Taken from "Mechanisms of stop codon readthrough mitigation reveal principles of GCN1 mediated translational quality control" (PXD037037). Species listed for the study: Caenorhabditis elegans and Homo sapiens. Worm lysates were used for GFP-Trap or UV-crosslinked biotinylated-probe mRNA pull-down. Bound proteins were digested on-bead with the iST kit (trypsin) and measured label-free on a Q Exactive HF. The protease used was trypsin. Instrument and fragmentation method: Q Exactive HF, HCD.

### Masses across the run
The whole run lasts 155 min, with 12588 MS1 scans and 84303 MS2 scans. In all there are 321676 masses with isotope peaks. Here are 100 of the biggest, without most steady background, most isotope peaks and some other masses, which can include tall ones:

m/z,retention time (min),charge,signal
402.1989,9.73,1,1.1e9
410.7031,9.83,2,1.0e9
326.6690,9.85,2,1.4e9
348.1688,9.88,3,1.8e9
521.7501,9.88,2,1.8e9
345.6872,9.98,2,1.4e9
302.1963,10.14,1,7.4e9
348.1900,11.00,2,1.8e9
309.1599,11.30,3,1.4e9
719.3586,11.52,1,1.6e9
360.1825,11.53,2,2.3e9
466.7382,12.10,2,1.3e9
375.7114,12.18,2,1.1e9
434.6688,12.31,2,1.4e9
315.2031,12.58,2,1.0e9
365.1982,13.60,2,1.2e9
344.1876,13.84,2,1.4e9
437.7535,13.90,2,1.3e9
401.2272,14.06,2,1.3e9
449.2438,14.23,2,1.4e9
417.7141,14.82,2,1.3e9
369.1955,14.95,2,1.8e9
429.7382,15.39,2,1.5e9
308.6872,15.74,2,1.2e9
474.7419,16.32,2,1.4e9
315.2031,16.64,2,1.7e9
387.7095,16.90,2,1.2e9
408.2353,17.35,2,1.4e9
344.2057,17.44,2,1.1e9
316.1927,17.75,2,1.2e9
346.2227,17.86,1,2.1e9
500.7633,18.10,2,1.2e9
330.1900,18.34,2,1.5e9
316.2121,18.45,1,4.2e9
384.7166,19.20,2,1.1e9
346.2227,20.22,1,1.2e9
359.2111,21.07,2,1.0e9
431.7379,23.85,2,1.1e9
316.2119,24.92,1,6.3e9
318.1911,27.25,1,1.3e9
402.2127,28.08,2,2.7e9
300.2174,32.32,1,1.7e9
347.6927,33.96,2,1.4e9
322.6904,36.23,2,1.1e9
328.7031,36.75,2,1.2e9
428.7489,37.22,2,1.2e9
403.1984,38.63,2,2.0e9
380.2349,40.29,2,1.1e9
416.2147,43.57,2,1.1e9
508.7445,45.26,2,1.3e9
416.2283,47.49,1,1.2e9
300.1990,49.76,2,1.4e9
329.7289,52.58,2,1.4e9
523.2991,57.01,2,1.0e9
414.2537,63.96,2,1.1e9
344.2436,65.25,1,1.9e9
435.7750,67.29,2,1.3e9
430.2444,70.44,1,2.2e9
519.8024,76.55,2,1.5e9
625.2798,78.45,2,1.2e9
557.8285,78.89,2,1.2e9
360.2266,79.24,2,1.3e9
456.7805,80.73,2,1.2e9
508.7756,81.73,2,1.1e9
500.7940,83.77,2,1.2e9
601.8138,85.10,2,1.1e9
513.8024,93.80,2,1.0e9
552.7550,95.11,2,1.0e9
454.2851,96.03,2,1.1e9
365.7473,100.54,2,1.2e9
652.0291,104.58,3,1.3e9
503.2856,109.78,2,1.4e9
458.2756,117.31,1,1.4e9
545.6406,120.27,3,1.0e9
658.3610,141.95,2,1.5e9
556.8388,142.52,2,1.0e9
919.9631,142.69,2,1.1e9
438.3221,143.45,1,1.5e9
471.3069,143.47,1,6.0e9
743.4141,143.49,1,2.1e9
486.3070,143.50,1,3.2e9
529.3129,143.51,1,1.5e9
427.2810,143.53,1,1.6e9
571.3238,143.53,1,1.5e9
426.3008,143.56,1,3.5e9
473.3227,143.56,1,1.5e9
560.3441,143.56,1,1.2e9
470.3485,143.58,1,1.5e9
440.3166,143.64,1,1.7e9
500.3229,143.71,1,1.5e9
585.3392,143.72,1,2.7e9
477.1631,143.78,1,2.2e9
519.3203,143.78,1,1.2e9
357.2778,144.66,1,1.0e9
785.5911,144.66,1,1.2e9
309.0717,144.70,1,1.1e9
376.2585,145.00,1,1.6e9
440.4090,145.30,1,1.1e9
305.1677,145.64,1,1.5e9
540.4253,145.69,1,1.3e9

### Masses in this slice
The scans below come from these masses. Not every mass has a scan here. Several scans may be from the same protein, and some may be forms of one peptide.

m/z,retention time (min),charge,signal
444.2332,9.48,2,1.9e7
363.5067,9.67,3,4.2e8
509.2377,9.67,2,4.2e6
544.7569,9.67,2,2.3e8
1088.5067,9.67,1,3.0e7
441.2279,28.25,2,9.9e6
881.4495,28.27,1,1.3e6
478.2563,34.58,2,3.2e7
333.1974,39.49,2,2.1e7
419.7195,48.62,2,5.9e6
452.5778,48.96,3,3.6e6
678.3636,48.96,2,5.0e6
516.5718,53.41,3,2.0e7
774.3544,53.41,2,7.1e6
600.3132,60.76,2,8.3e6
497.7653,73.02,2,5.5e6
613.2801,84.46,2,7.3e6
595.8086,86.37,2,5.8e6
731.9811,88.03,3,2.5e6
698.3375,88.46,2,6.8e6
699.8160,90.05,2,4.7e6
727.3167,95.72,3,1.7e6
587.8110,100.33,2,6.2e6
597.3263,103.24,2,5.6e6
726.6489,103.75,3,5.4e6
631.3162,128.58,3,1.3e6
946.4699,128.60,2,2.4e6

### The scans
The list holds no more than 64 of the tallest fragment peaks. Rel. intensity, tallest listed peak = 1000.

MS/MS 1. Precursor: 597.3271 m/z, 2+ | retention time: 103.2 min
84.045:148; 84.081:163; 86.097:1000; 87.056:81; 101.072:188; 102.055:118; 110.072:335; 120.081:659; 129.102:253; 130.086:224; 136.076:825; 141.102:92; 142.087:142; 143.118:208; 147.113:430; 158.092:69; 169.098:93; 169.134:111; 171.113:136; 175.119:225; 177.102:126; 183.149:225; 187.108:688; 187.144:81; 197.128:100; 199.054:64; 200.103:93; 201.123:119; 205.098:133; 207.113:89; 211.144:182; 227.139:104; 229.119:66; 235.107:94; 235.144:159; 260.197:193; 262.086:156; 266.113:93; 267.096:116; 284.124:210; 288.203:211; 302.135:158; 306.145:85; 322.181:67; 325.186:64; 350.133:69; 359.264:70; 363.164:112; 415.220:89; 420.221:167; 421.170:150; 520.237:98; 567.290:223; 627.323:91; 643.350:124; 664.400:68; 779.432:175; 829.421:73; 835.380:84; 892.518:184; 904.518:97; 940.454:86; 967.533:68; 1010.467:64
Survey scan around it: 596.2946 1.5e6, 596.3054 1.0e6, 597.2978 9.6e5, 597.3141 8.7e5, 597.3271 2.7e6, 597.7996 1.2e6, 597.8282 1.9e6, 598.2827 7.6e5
Fragment ions:
| m/z | ion |
|---|---|
| 147.113 | y1 |
| 260.197 | y2 |
| 359.264 | y3 |
| 664.400 | y6 |
| 779.432 | y7 |
| 892.518 | y8 |
| 302.135 | b2 |
| 415.220 | b3 |
| 835.380 | b7 |
| 129.102 | y1-H2O |
| 130.086 | y1-NH3 |
| 284.124 | b2-H2O |
| 306.145 | int SFA |
| 350.133 | int DSF |
| 421.170 | int DSFA |
| 84.081 | immonium K-NH3 |
| 86.097 | immonium L/I |
| 120.081 | immonium F |
Possible sequences:
1) DK(cm)LDSFAVIK, probability 0.75
Protein: Large ribosomal subunit protein uL23B (rpl-23A.2, Q20647), if the peptide is right

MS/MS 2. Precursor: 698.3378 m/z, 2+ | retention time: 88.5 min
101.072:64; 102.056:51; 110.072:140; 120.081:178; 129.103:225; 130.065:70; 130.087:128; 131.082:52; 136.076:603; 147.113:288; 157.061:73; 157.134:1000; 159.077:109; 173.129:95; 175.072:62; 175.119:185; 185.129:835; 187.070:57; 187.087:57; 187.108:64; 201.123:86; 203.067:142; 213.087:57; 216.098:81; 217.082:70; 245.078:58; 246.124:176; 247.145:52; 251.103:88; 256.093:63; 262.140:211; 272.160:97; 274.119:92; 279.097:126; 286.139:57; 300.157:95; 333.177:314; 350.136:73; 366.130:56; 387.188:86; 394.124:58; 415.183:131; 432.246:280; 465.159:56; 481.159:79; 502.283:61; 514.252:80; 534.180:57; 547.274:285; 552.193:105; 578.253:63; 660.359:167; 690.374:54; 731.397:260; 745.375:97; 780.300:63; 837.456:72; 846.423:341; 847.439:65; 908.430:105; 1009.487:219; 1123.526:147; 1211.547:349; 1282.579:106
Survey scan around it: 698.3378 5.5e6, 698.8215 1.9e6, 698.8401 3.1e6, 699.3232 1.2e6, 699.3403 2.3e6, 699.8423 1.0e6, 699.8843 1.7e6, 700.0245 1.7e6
Fragment ions:
| m/z | ion |
|---|---|
| 147.113 | y1 |
| 262.140 | y2 |
| 333.177 | y3 |
| 432.246 | y4 |
| 547.274 | y5 |
| 660.359 | y6 |
| 731.397 | y7 |
| 846.423 | y8 |
| 1009.487 | y9 |
| 1211.547 | y11 |
| 1282.579 | y12 |
| 185.129 | b2 |
| 272.160 | b3 |
| 387.188 | b4 |
| 129.103 | y1-H2O |
| 130.087 | y1-NH3 |
| 157.134 | a2 |
| 131.082 | int AS-CO |
| 159.077 | int AS |
| 175.072 | int SD-CO |
| 187.070 | int DA |
| 203.067 | int SD |
| 251.103 | int DY-CO |
| 279.097 | int DY |
| 286.139 | int DVA |
| 300.157 | int DAL |
| 350.136 | int YDA |
| 366.130 | int SDY |
| 394.124 | int DYD |
| 415.183 | int DALD |
| 481.159 | int SDYD |
| 136.076 | immonium Y |
Possible sequences:
1) LASDYDALDVAN(deam)K, probability 0.99
Protein: Large ribosomal subunit protein uL23B (rpl-23A.2, Q20647)

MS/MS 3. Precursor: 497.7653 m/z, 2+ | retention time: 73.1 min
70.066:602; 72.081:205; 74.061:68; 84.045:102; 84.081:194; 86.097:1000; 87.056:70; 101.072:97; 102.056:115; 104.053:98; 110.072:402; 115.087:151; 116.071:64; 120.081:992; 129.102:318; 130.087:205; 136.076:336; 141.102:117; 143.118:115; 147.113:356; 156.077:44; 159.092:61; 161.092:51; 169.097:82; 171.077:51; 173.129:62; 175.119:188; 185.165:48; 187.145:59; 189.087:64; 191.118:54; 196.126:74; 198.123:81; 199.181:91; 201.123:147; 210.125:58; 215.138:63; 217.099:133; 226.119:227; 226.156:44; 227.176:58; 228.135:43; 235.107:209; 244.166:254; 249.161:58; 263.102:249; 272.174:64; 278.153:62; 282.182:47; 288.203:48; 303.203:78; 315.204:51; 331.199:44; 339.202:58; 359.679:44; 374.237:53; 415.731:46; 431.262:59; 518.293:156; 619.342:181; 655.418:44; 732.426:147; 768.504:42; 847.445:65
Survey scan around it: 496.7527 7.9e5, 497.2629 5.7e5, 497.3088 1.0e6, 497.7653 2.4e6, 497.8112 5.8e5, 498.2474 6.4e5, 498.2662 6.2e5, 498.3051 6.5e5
Fragment ions:
| m/z | ion |
|---|---|
| 147.113 | y1 |
| 303.203 | y3 |
| 374.237 | y4 |
| 431.262 | y5 |
| 518.293 | y6 |
| 619.342 | y7 |
| 732.426 | y8 |
| 847.445 | y9 |
| 263.102 | b2 |
| 129.102 | y1-H2O |
| 130.087 | y1-NH3 |
| 235.107 | a2 |
| 161.092 | int TS-CO |
| 171.077 | int TS-H2O |
| 187.145 | int LT-CO |
| 189.087 | int TS |
| 215.138 | int LT |
| 228.135 | int AGV |
| 72.081 | immonium V |
| 74.061 | immonium T |
| 84.081 | immonium K-NH3 |
| 86.097 | immonium L/I |
| 120.081 | immonium F |
Possible sequences:
1) FDLTSGAGVK, probability 0.99
Protein: RNA-binding protein rnp-1 (rnp-1, Q10667)

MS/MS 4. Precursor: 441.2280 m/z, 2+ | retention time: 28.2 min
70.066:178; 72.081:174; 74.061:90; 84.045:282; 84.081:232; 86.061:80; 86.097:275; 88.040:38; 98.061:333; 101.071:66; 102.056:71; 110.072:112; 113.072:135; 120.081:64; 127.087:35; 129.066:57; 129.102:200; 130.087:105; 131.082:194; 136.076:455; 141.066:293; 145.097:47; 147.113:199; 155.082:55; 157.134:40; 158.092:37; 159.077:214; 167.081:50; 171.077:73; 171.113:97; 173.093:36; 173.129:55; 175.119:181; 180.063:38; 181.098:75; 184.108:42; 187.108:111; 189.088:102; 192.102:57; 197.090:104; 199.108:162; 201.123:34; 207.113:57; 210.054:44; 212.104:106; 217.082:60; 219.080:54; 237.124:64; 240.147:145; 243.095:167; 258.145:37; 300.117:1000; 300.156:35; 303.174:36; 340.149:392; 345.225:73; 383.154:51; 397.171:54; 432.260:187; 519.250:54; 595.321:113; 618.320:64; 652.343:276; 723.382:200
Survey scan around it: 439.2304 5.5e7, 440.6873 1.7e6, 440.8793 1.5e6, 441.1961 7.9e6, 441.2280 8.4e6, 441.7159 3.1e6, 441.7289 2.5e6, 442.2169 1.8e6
Fragment ions:
| m/z | ion |
|---|---|
| 175.119 | y1 |
| 345.225 | y3 |
| 432.260 | y4 |
| 595.321 | y5 |
| 652.343 | y6 |
| 723.382 | y7 |
| 159.077 | b2 |
| 158.092 | y1-NH3 |
| 141.066 | b2-H2O |
| 212.104 | b3-H2O |
| 131.082 | a2 |
| 258.145 | int SGI |
| 74.061 | immonium T |
| 86.097 | immonium L/I |
| 136.076 | immonium Y |
Possible sequences:
1) GTAGYSGIR, probability 0.99
Protein: alpha-1,2-Mannosidase (mans-1, P90787)

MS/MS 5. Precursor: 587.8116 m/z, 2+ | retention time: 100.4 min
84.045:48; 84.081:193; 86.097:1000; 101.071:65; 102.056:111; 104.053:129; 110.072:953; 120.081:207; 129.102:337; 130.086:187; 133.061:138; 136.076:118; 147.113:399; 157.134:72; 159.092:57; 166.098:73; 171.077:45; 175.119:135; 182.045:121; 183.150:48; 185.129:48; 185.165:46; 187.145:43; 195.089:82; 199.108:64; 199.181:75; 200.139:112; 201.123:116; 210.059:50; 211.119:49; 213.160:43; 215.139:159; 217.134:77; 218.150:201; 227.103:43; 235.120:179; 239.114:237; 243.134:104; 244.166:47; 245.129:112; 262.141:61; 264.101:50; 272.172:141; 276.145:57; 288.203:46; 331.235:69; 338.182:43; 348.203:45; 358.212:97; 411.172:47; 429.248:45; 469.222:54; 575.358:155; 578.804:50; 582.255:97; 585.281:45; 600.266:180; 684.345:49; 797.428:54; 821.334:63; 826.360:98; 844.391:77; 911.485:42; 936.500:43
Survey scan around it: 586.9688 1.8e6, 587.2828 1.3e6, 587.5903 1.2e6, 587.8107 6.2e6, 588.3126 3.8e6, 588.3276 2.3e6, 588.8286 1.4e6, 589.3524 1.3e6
Fragment ions:
| m/z | ion |
|---|---|
| 147.113 | y1 |
| 218.150 | y2 |
| 331.235 | y3 |
| 575.358 | y5 |
| 936.500 | y8 |
| 239.114 | b2 |
| 338.182 | b3 |
| 469.222 | b4 |
| 600.266 | b5 |
| 844.391 | b7 |
| 129.102 | y1-H2O |
| 130.086 | y1-NH3 |
| 200.139 | y2-H2O |
| 201.123 | y2-NH3 |
| 582.255 | b5-H2O |
| 211.119 | a2 |
| 578.804 | p-H2O++ |
| 157.134 | int LA-CO |
| 185.129 | int LA |
| 217.134 | int PF-CO |
| 245.129 | int PF |
| 358.212 | int PFL |
| 429.248 | int PFLA |
| 84.081 | immonium K-NH3 |
| 86.097 | immonium L/I |
| 104.053 | immonium M |
| 110.072 | immonium H |
| 120.081 | immonium F |
Possible sequences:
1) HTVMMPFLAK, probability 0.99
Protein: Probable coatomer subunit gamma (copg-1, Q22498)

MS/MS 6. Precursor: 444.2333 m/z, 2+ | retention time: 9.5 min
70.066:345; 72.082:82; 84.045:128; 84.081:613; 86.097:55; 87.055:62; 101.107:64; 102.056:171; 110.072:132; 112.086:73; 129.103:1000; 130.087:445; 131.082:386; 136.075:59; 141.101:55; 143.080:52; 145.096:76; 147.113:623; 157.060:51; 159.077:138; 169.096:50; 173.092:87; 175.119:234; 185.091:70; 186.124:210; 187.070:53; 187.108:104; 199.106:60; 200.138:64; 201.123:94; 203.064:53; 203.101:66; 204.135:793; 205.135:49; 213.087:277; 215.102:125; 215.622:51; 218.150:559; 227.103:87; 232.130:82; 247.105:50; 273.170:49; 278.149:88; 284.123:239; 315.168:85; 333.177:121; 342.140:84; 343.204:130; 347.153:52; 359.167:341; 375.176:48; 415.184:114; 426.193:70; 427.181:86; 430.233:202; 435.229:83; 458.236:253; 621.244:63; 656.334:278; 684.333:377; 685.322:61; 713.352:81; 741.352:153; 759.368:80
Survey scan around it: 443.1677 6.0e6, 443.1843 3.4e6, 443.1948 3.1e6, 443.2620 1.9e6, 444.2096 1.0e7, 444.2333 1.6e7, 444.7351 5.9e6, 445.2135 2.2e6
Fragment ions:
| m/z | ion |
|---|---|
| 147.113 | y1 |
| 204.135 | y2 |
| 333.177 | y3 |
| 430.233 | y4 |
| 215.622 | y4++ |
| 343.204 | y6++ |
| 203.064 | b2 |
| 359.167 | b3 |
| 458.236 | b4 |
| 278.149 | b5++ |
| 684.333 | b6 |
| 741.352 | b7 |
| 129.103 | y1-H2O |
| 130.087 | y1-NH3 |
| 186.124 | y2-H2O |
| 187.108 | y2-NH3 |
| 315.168 | y3-H2O |
| 342.140 | b3-NH3 |
| 656.334 | a6 |
| 435.229 | p-H2O++ |
| 159.077 | int EG-CO |
| 187.070 | int EG |
| 227.103 | int PE |
| 284.123 | int PEG |
| 70.066 | immonium P |
| 72.082 | immonium V |
| 84.045 | immonium E-H2O |
| 84.081 | immonium K-NH3 |
| 101.107 | immonium K |
| 102.056 | immonium E |
| 112.086 | immonium R-NH3 |
Possible sequences:
1) SDRVPEGK, probability 0.99
Protein: Probable coatomer subunit gamma (copg-1, Q22498)

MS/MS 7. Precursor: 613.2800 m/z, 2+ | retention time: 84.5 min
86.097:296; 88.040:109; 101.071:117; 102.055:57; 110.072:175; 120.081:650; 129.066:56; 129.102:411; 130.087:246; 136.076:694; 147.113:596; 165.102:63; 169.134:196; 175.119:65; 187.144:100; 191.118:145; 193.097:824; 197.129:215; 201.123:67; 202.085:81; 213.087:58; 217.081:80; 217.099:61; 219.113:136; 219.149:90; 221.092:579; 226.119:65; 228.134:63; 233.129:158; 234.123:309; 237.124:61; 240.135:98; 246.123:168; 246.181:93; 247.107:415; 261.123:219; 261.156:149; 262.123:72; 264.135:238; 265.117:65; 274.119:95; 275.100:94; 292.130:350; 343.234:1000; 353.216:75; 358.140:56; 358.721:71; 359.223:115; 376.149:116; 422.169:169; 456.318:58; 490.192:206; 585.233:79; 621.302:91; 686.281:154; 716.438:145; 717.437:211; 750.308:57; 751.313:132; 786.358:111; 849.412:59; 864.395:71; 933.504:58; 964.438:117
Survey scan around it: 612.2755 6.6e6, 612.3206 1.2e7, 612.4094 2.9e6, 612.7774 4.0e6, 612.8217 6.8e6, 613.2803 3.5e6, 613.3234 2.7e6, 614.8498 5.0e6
Fragment ions:
| m/z | ion |
|---|---|
| 147.113 | y1 |
| 621.302 | y5 |
| 849.412 | y7 |
| 964.438 | y8 |
| 129.102 | y1-H2O |
| 130.087 | y1-NH3 |
| 234.123 | a2 |
| 86.097 | immonium L/I |
| 88.040 | immonium D |
| 120.081 | immonium F |
Possible sequences:
1) NFDDINSSWK, probability 0.90
Protein: Alpha-galactosidase (gana-1, Q21801)

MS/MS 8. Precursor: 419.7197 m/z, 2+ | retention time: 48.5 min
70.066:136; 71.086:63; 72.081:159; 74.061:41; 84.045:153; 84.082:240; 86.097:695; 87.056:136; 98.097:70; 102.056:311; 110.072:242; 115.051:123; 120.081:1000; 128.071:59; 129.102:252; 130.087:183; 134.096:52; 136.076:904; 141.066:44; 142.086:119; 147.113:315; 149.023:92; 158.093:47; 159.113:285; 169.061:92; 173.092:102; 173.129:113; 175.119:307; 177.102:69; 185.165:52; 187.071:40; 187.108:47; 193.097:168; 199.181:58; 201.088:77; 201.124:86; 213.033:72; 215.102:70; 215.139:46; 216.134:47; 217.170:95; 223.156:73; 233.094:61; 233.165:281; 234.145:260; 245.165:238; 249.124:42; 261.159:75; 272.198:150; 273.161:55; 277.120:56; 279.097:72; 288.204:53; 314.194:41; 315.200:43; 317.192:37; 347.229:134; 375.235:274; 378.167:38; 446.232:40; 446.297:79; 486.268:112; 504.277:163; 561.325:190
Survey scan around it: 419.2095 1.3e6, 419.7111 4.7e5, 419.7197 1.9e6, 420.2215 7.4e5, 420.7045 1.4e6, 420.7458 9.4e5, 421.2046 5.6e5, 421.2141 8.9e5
Fragment ions:
| m/z | ion |
|---|---|
| 147.113 | y1 |
| 234.145 | y2 |
| 347.229 | y3 |
| 446.297 | y4 |
| 561.325 | y5 |
| 115.051 | b2 |
| 129.102 | y1-H2O |
| 130.087 | y1-NH3 |
| 216.134 | y2-H2O |
| 215.139 | y4-NH3++ |
| 87.056 | a2 |
| 378.167 | int YDV |
| 72.081 | immonium V |
| 84.082 | immonium K-NH3 |
| 86.097 | immonium L/I |
| 136.076 | immonium Y |
Possible sequences:
1) GGYDVLSK, probability 0.95
Protein: Probable coatomer subunit gamma (copg-1, Q22498)

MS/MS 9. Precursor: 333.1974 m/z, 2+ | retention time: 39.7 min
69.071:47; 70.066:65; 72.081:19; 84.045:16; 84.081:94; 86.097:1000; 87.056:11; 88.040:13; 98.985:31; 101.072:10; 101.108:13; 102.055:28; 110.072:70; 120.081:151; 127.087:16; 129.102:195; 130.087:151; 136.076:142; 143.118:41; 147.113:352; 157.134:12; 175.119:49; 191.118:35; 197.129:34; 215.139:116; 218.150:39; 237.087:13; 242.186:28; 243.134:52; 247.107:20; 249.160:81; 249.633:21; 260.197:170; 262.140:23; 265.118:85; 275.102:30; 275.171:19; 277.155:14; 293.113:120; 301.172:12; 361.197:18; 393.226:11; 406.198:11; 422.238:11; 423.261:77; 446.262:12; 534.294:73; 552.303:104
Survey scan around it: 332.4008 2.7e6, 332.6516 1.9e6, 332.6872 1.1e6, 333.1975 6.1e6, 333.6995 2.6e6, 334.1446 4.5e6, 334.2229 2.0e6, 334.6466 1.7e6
Fragment ions: none
Possible sequences: no reliable match

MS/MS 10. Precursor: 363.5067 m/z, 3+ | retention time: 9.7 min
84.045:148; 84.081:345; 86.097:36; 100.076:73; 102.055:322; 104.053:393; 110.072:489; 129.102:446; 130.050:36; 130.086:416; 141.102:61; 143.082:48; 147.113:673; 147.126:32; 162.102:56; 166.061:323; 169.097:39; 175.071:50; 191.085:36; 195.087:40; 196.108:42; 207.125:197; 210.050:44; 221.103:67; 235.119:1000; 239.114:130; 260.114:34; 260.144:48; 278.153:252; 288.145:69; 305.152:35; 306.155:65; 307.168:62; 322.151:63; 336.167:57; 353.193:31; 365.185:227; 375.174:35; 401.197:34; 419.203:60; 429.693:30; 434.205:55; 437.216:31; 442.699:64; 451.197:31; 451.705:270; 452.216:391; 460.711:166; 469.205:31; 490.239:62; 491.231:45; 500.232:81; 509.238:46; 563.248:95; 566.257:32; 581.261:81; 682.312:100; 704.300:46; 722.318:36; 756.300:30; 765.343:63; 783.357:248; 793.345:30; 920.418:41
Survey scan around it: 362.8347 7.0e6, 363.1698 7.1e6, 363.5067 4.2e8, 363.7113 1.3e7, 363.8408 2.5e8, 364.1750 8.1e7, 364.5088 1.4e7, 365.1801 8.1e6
Fragment ions:
| m/z | ion |
|---|---|
| 147.113 | y1 |
| 278.153 | y2 |
| 365.185 | y3 |
| 452.216 | y4 |
| 581.261 | y5 |
| 682.312 | y6 |
| 783.357 | y7 |
| 920.418 | y8 |
| 460.711 | y8++ |
| 509.238 | y9++ |
| 169.097 | b2 |
| 306.155 | b3 |
| 129.102 | y1-H2O |
| 130.086 | y1-NH3 |
| 260.144 | y2-H2O |
| 434.205 | y4-H2O |
| 563.248 | y5-H2O |
| 765.343 | y7-H2O |
| 451.705 | y8-H2O++ |
| 500.232 | y9-H2O++ |
| 288.145 | b3-H2O |
| 490.239 | b5-H2O |
| 793.345 | b8-H2O |
| 141.102 | a2 |
| 175.071 | int SS |
| 207.125 | int PH-CO |
| 221.103 | int HT-H2O |
| 235.119 | int PH |
| 239.114 | int HT |
| 336.167 | int PHT |
| 437.216 | int PHTT |
| 469.205 | int HTTE |
| 566.257 | int PHTTE |
| 84.045 | immonium E-H2O |
| 84.081 | immonium K-NH3 |
| 102.055 | immonium E |
| 104.053 | immonium M |
| 110.072 | immonium H |
Possible sequences:
1) APHTTESSMK, probability 0.99
Protein: Large ribosomal subunit protein uL23B (rpl-23A.2, Q20647)

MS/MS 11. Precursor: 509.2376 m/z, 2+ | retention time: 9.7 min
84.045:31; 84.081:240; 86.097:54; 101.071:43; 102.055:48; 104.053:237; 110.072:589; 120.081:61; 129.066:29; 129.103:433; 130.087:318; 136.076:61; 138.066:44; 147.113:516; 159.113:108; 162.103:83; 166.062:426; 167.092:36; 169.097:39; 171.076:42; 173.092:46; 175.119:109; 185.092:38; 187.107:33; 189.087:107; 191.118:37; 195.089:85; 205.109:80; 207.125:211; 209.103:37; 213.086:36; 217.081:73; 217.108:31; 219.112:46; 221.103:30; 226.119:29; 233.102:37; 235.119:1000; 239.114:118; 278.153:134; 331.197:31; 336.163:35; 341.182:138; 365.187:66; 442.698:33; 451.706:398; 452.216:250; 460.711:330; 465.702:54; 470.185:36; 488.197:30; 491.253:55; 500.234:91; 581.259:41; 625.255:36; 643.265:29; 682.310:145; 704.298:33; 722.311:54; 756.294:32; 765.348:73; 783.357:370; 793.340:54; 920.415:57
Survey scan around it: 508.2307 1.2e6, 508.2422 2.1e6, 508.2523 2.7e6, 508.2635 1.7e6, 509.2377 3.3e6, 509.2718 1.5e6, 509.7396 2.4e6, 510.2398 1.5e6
Relative to scan 10, the neutral mass is about 71.04 Da lighter. The two peak together, so the shorter may have broken off the longer in the ion source. Shared peaks include scan 10's y2, y3, y4, y5, y6, y7, y8 and y8++. Shifted by that mass: scan 10's b3 to 235.119 (b2 here).
Fragment ions:
| m/z | ion |
|---|---|
| 147.113 | y1 |
| 278.153 | y2 |
| 365.187 | y3 |
| 452.216 | y4 |
| 581.259 | y5 |
| 682.310 | y6 |
| 783.357 | y7 |
| 920.415 | y8 |
| 460.711 | y8++ |
| 235.119 | b2 |
| 336.163 | b3 |
| 219.112 | b4++ |
| 129.103 | y1-H2O |
| 130.087 | y1-NH3 |
| 765.348 | y7-H2O |
| 451.706 | y8-H2O++ |
| 217.108 | b2-H2O |
| 722.311 | b7-H2O |
| 207.125 | a2 |
| 500.234 | p-H2O++ |
| 189.087 | int ES-CO |
| 217.081 | int ES |
| 221.103 | int HT-H2O |
| 239.114 | int HT |
| 84.045 | immonium E-H2O |
| 84.081 | immonium K-NH3 |
| 102.055 | immonium E |
| 104.053 | immonium M |
| 110.072 | immonium H |
Possible sequences:
1) PHTTESSMK, probability 0.99
Protein: Large ribosomal subunit protein uL23B (rpl-23A.2, Q20647)

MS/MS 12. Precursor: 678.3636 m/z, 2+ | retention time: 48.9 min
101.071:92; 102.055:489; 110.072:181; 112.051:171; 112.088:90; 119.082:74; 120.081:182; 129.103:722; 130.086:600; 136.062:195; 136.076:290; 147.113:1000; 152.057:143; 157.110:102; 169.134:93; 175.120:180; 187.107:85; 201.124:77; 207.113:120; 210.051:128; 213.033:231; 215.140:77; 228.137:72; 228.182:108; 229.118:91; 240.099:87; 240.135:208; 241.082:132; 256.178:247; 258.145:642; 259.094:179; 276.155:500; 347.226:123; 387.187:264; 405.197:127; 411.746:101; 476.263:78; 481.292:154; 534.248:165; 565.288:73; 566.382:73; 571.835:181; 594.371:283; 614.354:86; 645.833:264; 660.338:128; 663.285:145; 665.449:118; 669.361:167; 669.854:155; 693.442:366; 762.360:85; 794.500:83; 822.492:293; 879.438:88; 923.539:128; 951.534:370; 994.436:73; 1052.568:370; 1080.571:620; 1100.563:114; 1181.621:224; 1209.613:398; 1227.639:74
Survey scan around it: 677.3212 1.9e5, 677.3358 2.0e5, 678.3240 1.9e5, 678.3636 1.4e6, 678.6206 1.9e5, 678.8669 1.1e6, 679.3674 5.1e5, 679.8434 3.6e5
Fragment ions:
| m/z | ion |
|---|---|
| 147.113 | y1 |
| 276.155 | y2 |
| 405.197 | y3 |
| 534.248 | y4 |
| 663.285 | y5 |
| 762.360 | y6 |
| 1100.563 | y9 |
| 256.178 | b2 |
| 481.292 | b4 |
| 594.371 | b5 |
| 693.442 | b6 |
| 347.226 | b6++ |
| 822.492 | b7 |
| 411.746 | b7++ |
| 951.534 | b8 |
| 476.263 | b8++ |
| 1080.571 | b9 |
| 1209.613 | b10 |
| 129.103 | y1-H2O |
| 130.086 | y1-NH3 |
| 258.145 | y2-H2O |
| 387.187 | y3-H2O |
| 1181.621 | y10-H2O |
| 228.182 | a2 |
| 566.382 | a5 |
| 665.449 | a6 |
| 923.539 | a8 |
| 669.361 | p-H2O++ |
| 669.854 | p-NH3++ |
| 201.124 | int VE-CO |
| 229.118 | int VE |
| 241.082 | int EE-H2O |
| 259.094 | int EE |
| 101.071 | immonium Q |
| 102.055 | immonium E |
| 112.088 | immonium R-NH3 |
Possible sequences:
1) RVPQLVEEEEK, probability 0.99
Protein: Probable coatomer subunit gamma (copg-1, Q22498)

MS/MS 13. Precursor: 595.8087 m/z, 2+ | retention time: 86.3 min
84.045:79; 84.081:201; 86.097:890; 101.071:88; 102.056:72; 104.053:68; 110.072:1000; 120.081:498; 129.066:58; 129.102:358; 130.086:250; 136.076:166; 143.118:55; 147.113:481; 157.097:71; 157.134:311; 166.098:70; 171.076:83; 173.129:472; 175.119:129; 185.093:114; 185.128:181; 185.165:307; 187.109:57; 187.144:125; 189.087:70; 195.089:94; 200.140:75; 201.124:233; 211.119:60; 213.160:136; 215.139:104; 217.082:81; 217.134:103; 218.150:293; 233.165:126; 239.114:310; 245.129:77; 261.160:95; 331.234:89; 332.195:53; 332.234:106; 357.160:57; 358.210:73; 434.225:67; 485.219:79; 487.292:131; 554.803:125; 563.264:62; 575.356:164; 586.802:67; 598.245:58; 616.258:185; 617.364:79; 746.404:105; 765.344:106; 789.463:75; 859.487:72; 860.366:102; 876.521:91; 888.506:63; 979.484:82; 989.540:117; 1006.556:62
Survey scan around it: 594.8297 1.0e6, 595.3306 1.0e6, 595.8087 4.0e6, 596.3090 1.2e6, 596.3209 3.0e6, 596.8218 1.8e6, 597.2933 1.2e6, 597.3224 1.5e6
Against scan 5, this peptide measures about 15.99 Da heavier. Recurring here: scan 5's b2, y1, y2, y3 and y5. Moved by the same mass: that scan's b4 to 485.219, b5 to 616.258.
Fragment ions:
| m/z | ion |
|---|---|
| 147.113 | y1 |
| 218.150 | y2 |
| 331.234 | y3 |
| 575.356 | y5 |
| 239.114 | b2 |
| 485.219 | b4 |
| 616.258 | b5 |
| 357.160 | b6++ |
| 129.102 | y1-H2O |
| 130.086 | y1-NH3 |
| 200.140 | y2-H2O |
| 201.124 | y2-NH3 |
| 888.506 | y8-CH4SO |
| 598.245 | b5-H2O |
| 211.119 | a2 |
| 586.802 | p-H2O++ |
| 157.134 | int LA-CO |
| 185.128 | int LA |
| 217.134 | int PF-CO |
| 233.165 | int FL-CO |
| 245.129 | int PF |
| 261.160 | int FL |
| 332.195 | int FLA |
| 358.210 | int PFL |
| 84.081 | immonium K-NH3 |
| 86.097 | immonium L/I |
| 104.053 | immonium M |
| 110.072 | immonium H |
| 120.081 | immonium F |
Possible sequences:
1) HTVM(ox)MPFLAK, probability 0.95
Protein: Probable coatomer subunit gamma (copg-1, Q22498)
Likely interfering peptide: VLTLAMETADK (2+, m/z 596.32): b2 213.160, y4 434.225, y5 563.264, y7 765.344, y9 979.484

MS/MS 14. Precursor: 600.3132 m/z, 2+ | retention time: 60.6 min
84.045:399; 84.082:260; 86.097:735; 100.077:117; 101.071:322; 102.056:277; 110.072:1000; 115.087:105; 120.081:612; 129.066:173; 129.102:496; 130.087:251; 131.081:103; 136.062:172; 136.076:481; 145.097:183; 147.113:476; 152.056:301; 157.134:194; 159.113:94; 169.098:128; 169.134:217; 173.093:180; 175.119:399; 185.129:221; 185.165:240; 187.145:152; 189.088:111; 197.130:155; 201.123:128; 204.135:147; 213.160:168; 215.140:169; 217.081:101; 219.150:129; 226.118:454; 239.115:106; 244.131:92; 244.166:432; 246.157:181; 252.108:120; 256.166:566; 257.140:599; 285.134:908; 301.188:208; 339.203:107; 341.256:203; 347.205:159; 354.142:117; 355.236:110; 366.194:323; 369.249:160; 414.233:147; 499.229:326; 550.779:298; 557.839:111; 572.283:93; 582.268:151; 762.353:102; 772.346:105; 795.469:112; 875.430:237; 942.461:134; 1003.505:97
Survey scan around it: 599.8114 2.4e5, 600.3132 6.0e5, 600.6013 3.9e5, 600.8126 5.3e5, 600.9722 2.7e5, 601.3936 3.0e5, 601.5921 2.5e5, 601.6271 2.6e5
Fragment ions:
| m/z | ion |
|---|---|
| 147.113 | y1 |
| 762.353 | y6 |
| 875.430 | y7 |
| 1003.505 | y8 |
| 550.779 | y9++ |
| 197.130 | b2 |
| 129.102 | y1-H2O |
| 130.087 | y1-NH3 |
| 169.134 | a2 |
| 84.045 | immonium E-H2O |
| 84.082 | immonium K-NH3 |
| 86.097 | immonium L/I |
| 101.071 | immonium Q |
| 102.056 | immonium E |
Possible sequences:
1) VPQLVEEEEK, probability 0.80
Protein: Probable coatomer subunit gamma (copg-1, Q22498), if the peptide is right

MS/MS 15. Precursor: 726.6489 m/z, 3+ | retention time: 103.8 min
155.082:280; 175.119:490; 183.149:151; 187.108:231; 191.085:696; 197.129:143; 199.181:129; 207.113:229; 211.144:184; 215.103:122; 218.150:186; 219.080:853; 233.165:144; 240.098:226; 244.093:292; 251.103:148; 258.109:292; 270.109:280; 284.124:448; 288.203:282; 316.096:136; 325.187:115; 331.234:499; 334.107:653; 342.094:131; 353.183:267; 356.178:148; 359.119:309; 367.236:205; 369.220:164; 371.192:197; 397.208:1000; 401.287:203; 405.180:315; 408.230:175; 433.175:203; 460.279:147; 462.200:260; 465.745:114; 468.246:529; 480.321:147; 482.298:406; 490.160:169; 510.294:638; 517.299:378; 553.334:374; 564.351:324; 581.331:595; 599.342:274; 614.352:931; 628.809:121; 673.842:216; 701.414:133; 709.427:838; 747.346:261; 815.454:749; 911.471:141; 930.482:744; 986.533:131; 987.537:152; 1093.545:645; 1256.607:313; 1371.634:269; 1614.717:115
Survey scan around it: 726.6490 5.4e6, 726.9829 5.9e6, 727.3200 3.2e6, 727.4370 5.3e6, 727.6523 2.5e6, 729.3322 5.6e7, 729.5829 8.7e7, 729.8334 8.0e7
Fragment ions:
| m/z | ion |
|---|---|
| 175.119 | y1 |
| 288.203 | y2 |
| 401.287 | y3 |
| 564.351 | y4 |
| 701.414 | y5 |
| 815.454 | y7 |
| 408.230 | y7++ |
| 930.482 | y8 |
| 465.745 | y8++ |
| 1093.545 | y9 |
| 1256.607 | y10 |
| 628.809 | y10++ |
| 1371.634 | y11 |
| 1614.717 | y13 |
| 219.080 | b2 |
| 334.107 | b3 |
| 433.175 | b4 |
| 155.082 | b2-CH4SO |
| 270.109 | b3-CH4SO |
| 316.096 | b3-H2O |
| 191.085 | a2 |
| 405.180 | a4 |
| 359.119 | int DQD |
| 490.160 | int MDQD |
Possible sequences:
1) M(ox)ADVMDQDYYDGGHYIIR, probability 0.99
Protein: cGMP-dependent protein kinase egl-4 (egl-4, O76360)

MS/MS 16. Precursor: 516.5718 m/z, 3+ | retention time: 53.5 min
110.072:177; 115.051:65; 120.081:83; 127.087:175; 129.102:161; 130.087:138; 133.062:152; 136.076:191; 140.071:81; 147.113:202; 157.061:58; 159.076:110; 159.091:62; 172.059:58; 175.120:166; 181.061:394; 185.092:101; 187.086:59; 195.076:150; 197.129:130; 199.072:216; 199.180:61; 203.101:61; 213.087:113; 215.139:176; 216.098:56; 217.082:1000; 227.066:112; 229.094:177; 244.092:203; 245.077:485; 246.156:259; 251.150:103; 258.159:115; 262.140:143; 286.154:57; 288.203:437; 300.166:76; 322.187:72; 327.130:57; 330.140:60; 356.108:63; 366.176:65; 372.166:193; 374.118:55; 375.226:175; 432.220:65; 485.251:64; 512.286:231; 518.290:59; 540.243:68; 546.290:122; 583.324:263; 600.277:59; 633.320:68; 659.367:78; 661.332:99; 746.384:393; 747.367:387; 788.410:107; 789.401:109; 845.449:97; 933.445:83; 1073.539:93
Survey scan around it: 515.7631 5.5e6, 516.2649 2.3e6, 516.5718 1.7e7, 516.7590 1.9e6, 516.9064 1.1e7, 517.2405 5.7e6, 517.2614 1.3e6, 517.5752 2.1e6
Fragment ions:
| m/z | ion |
|---|---|
| 147.113 | y1 |
| 262.140 | y2 |
| 375.226 | y3 |
| 512.286 | y4 |
| 583.324 | y5 |
| 746.384 | y6 |
| 845.449 | y7 |
| 1073.539 | y10 |
| 245.077 | b2 |
| 374.118 | b3 |
| 129.102 | y1-H2O |
| 130.087 | y1-NH3 |
| 227.066 | b2-H2O |
| 356.108 | b3-H2O |
| 217.082 | a2 |
| 216.098 | int TGG |
| 229.094 | int GGN |
| 322.187 | int AHL |
| 330.140 | int TGGN |
| 366.176 | int HLD |
| 372.166 | int YAH |
| 485.251 | int YAHL |
| 110.072 | immonium H |
| 136.076 | immonium Y |
Possible sequences:
1) DEETGGNVYAHLDK, probability 0.99
Protein: Probable coatomer subunit gamma (copg-1, Q22498)

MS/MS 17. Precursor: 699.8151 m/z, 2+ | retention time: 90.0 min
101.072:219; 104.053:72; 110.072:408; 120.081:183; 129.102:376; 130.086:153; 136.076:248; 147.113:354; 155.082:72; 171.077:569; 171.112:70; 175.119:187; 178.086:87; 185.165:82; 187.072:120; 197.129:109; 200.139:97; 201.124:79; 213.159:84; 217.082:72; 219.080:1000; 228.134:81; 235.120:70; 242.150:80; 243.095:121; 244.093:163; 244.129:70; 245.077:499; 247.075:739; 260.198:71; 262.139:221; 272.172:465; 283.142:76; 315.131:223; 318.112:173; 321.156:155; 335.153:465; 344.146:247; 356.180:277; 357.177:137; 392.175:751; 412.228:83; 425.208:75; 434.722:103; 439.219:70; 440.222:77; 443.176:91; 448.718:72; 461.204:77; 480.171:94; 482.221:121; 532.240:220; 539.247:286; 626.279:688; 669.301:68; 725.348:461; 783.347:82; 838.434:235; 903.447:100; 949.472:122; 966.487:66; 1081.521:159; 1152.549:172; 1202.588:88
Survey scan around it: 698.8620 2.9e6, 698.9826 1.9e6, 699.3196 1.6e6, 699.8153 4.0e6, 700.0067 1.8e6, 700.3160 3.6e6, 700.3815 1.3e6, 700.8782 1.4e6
Fragment ions:
| m/z | ion |
|---|---|
| 147.113 | y1 |
| 262.139 | y2 |
| 425.208 | y3 |
| 482.221 | y4 |
| 539.247 | y5 |
| 626.279 | y6 |
| 725.348 | y7 |
| 838.434 | y8 |
| 966.487 | y9 |
| 1081.521 | y10 |
| 1152.549 | y11 |
| 247.075 | b2 |
| 318.112 | b3 |
| 129.102 | y1-H2O |
| 130.086 | y1-NH3 |
| 244.129 | y2-H2O |
| 949.472 | y9-NH3 |
| 219.080 | a2 |
| 185.165 | int LV-CO |
| 187.072 | int AD |
| 213.159 | int LV |
| 242.150 | int QL |
| 244.093 | int DQ |
| 315.131 | int ADQ |
| 357.177 | int DQL |
| 101.072 | immonium Q |
| 104.053 | immonium M |
| 136.076 | immonium Y |
Possible sequences:
1) DMADQLVSGGYDK, probability 0.99
Protein: Alpha-galactosidase (gana-1, Q21801)

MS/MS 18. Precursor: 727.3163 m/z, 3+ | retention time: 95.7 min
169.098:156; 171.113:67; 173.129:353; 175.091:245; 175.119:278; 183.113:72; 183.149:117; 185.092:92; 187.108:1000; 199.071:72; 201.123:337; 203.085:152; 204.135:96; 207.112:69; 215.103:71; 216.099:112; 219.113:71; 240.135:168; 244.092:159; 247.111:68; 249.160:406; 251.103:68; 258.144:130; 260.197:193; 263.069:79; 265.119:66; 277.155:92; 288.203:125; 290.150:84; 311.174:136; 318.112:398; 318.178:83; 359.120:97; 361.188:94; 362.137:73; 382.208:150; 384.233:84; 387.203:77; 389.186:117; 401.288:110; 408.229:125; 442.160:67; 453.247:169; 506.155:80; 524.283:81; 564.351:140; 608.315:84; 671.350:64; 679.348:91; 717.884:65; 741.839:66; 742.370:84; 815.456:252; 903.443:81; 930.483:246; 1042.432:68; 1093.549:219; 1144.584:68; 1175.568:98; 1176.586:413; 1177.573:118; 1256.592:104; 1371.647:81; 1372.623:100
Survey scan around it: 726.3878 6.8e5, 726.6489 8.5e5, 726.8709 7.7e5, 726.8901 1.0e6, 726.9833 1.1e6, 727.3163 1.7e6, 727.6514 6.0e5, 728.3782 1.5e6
Fragment ions:
| m/z | ion |
|---|---|
| 175.119 | y1 |
| 288.203 | y2 |
| 401.288 | y3 |
| 564.351 | y4 |
| 815.456 | y7 |
| 408.229 | y7++ |
| 930.483 | y8 |
| 1093.549 | y9 |
| 1256.592 | y10 |
| 1371.647 | y11 |
| 203.085 | b2 |
| 318.112 | b3 |
| 741.839 | y12-NH3++ |
| 175.091 | a2 |
| 359.120 | int DQD |
| 362.137 | int DVM(ox) |
| 442.160 | int DYY |
| 506.155 | int M(ox)DQD |
Possible sequences:
1) MADVM(ox)DQDYYDGGHYIIR isolated at M+2, probability 0.99
Protein: cGMP-dependent protein kinase egl-4 (egl-4, O76360)

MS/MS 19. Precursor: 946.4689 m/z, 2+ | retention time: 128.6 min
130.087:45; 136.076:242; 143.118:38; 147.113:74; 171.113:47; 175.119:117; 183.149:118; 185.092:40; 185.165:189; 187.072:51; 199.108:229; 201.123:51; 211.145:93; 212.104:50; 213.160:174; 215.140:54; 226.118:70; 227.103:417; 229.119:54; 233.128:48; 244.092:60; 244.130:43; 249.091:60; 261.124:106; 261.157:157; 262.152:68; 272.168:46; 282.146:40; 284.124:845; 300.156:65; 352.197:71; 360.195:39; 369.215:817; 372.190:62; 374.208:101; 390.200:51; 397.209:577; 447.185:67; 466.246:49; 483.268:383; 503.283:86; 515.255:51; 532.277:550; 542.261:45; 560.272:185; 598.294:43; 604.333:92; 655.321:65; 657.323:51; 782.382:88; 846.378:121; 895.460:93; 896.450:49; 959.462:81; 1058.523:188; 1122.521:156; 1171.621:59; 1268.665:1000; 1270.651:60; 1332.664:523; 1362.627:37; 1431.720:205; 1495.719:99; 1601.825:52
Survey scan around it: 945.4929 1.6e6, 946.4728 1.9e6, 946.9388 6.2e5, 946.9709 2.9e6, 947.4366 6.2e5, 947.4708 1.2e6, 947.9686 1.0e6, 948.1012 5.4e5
Fragment ions:
| m/z | ion |
|---|---|
| 175.119 | y1 |
| 483.268 | y4 |
| 598.294 | y5 |
| 846.378 | y7 |
| 959.462 | y8 |
| 1122.521 | y9 |
| 1332.664 | y11 |
| 1495.719 | y12 |
| 227.103 | b2 |
| 284.124 | b3 |
| 397.209 | b4 |
| 560.272 | b5 |
| 657.323 | b6 |
| 352.197 | y3-NH3 |
| 466.246 | y4-NH3 |
| 782.382 | y7-CH4SO |
| 895.460 | y8-CH4SO |
| 1058.523 | y9-CH4SO |
| 1268.665 | y11-CH4SO |
| 1431.720 | y12-CH4SO |
| 1601.825 | y14-CH4SO |
| 542.261 | b5-H2O |
| 199.108 | a2 |
| 369.215 | a4 |
| 532.277 | a5 |
| 143.118 | int GL-CO |
| 171.113 | int GL |
| 183.149 | int PI-CO |
| 187.072 | int EG |
| 211.145 | int PI |
| 212.104 | int NP |
| 215.140 | int IT |
| 233.128 | int YP-CO |
| 249.091 | int TM(ox) |
| 261.124 | int YP |
| 282.146 | int EGL-H2O |
| 300.156 | int EGL |
| 374.208 | int LYP |
| 136.076 | immonium Y |
Possible sequences:
1) PEGLYPIYITM(ox)DNPPR, probability 0.99
Protein: alpha-1,2-Mannosidase (mans-1, P90787)

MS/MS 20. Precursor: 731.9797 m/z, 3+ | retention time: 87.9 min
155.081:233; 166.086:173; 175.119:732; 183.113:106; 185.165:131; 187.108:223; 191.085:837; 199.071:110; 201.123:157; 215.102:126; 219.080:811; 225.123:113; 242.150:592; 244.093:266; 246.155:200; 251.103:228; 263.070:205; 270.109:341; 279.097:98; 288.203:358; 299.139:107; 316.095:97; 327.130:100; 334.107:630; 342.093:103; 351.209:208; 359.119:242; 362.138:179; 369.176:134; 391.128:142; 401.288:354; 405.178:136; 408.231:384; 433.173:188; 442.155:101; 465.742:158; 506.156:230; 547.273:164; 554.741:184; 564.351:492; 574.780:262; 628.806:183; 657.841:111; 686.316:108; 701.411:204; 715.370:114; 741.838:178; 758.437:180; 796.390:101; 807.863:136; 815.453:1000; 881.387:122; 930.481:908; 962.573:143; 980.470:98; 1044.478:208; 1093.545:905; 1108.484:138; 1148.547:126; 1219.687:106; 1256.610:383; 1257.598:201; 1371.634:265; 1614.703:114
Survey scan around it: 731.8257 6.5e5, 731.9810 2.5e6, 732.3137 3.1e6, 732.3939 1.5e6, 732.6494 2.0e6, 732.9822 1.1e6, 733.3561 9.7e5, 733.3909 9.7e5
Against scan 15, this peptide measures about 15.99 Da heavier. Recurring here: scan 15's y7++, y8, y8++, y9, y10, y10++, y11 and y13.
Fragment ions:
| m/z | ion |
|---|---|
| 175.119 | y1 |
| 288.203 | y2 |
| 401.288 | y3 |
| 564.351 | y4 |
| 701.411 | y5 |
| 351.209 | y5++ |
| 758.437 | y6 |
| 815.453 | y7 |
| 408.231 | y7++ |
| 930.481 | y8 |
| 465.742 | y8++ |
| 1093.545 | y9 |
| 547.273 | y9++ |
| 1256.610 | y10 |
| 628.806 | y10++ |
| 1371.634 | y11 |
| 686.316 | y11++ |
| 1614.703 | y13 |
| 807.863 | y13++ |
| 881.387 | y14++ |
| 219.080 | b2 |
| 334.107 | b3 |
| 433.173 | b4 |
| 741.838 | y12-NH3++ |
| 155.081 | b2-CH4SO |
| 270.109 | b3-CH4SO |
| 316.095 | b3-H2O |
| 369.176 | b4-CH4SO |
| 191.085 | a2 |
| 405.178 | a4 |
| 187.108 | int DV-CO |
| 215.102 | int DV |
| 244.093 | int DQ |
| 251.103 | int DY-CO |
| 263.070 | int M(ox)D |
| 279.097 | int DY |
| 359.119 | int DQD |
| 362.138 | int DVM(ox) |
| 391.128 | int M(ox)DQ |
| 506.156 | int M(ox)DQD |
Possible sequences:
1) M(ox)ADVM(ox)DQDYYDGGHYIIR, probability 0.99
Protein: cGMP-dependent protein kinase egl-4 (egl-4, O76360)

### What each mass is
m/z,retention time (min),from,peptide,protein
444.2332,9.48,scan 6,SDRVPEGK,copg-1
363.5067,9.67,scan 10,APHTTESSMK,rpl-23A.2
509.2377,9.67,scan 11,PHTTESSMK,rpl-23A.2
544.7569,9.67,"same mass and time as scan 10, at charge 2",APHTTESSMK,rpl-23A.2
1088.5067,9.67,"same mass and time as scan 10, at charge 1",APHTTESSMK,rpl-23A.2
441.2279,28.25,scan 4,GTAGYSGIR,mans-1
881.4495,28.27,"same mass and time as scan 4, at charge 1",GTAGYSGIR,mans-1
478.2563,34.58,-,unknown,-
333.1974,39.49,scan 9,unknown,-
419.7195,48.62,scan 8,GGYDVLSK,copg-1
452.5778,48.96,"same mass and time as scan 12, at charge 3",RVPQLVEEEEK,copg-1
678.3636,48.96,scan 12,RVPQLVEEEEK,copg-1
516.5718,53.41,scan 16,DEETGGNVYAHLDK,copg-1
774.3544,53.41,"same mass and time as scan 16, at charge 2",DEETGGNVYAHLDK,copg-1
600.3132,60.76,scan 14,VPQLVEEEEK (uncertain),"copg-1, if the peptide is right"
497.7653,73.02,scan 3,FDLTSGAGVK,rnp-1
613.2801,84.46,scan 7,NFDDINSSWK,gana-1
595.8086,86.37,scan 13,HTVM(ox)MPFLAK,copg-1
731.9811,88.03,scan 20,M(ox)ADVM(ox)DQDYYDGGHYIIR,egl-4
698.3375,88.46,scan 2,LASDYDALDVAN(deam)K,rpl-23A.2
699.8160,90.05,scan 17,DMADQLVSGGYDK,gana-1
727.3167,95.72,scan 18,MADVM(ox)DQDYYDGGHYIIR isolated at M+2,egl-4
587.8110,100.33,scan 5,HTVMMPFLAK,copg-1
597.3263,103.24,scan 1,DK(cm)LDSFAVIK (uncertain),"rpl-23A.2, if the peptide is right"
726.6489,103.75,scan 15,M(ox)ADVMDQDYYDGGHYIIR,egl-4
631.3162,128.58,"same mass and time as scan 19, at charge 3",PEGLYPIYITM(ox)DNPPR,mans-1
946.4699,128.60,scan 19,PEGLYPIYITM(ox)DNPPR,mans-1

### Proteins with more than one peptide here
- Scans 2, 10 and 11: 3 peptides of Large ribosomal subunit protein uL23B (rpl-23A.2, Q20647). These scans cover residues 69-78 and 130-142 of its 146 residues. Scan 1 may belong here too.
- Scans 4 and 19: 2 peptides of alpha-1,2-Mannosidase (mans-1, P90787). These scans cover residues 281-296 and 479-487 of its 540 residues.
- Scans 5, 6, 8, 12, 13 and 16: 5 peptides of Probable coatomer subunit gamma (copg-1, Q22498). These scans cover residues 7-20, 389-398, 588-598, 809-816 and 829-836 of its 870 residues. Scan 14 may belong here too.
- Scans 7 and 17: 2 peptides of Alpha-galactosidase (gana-1, Q21801). These scans cover residues 55-67 and 212-221 of its 451 residues.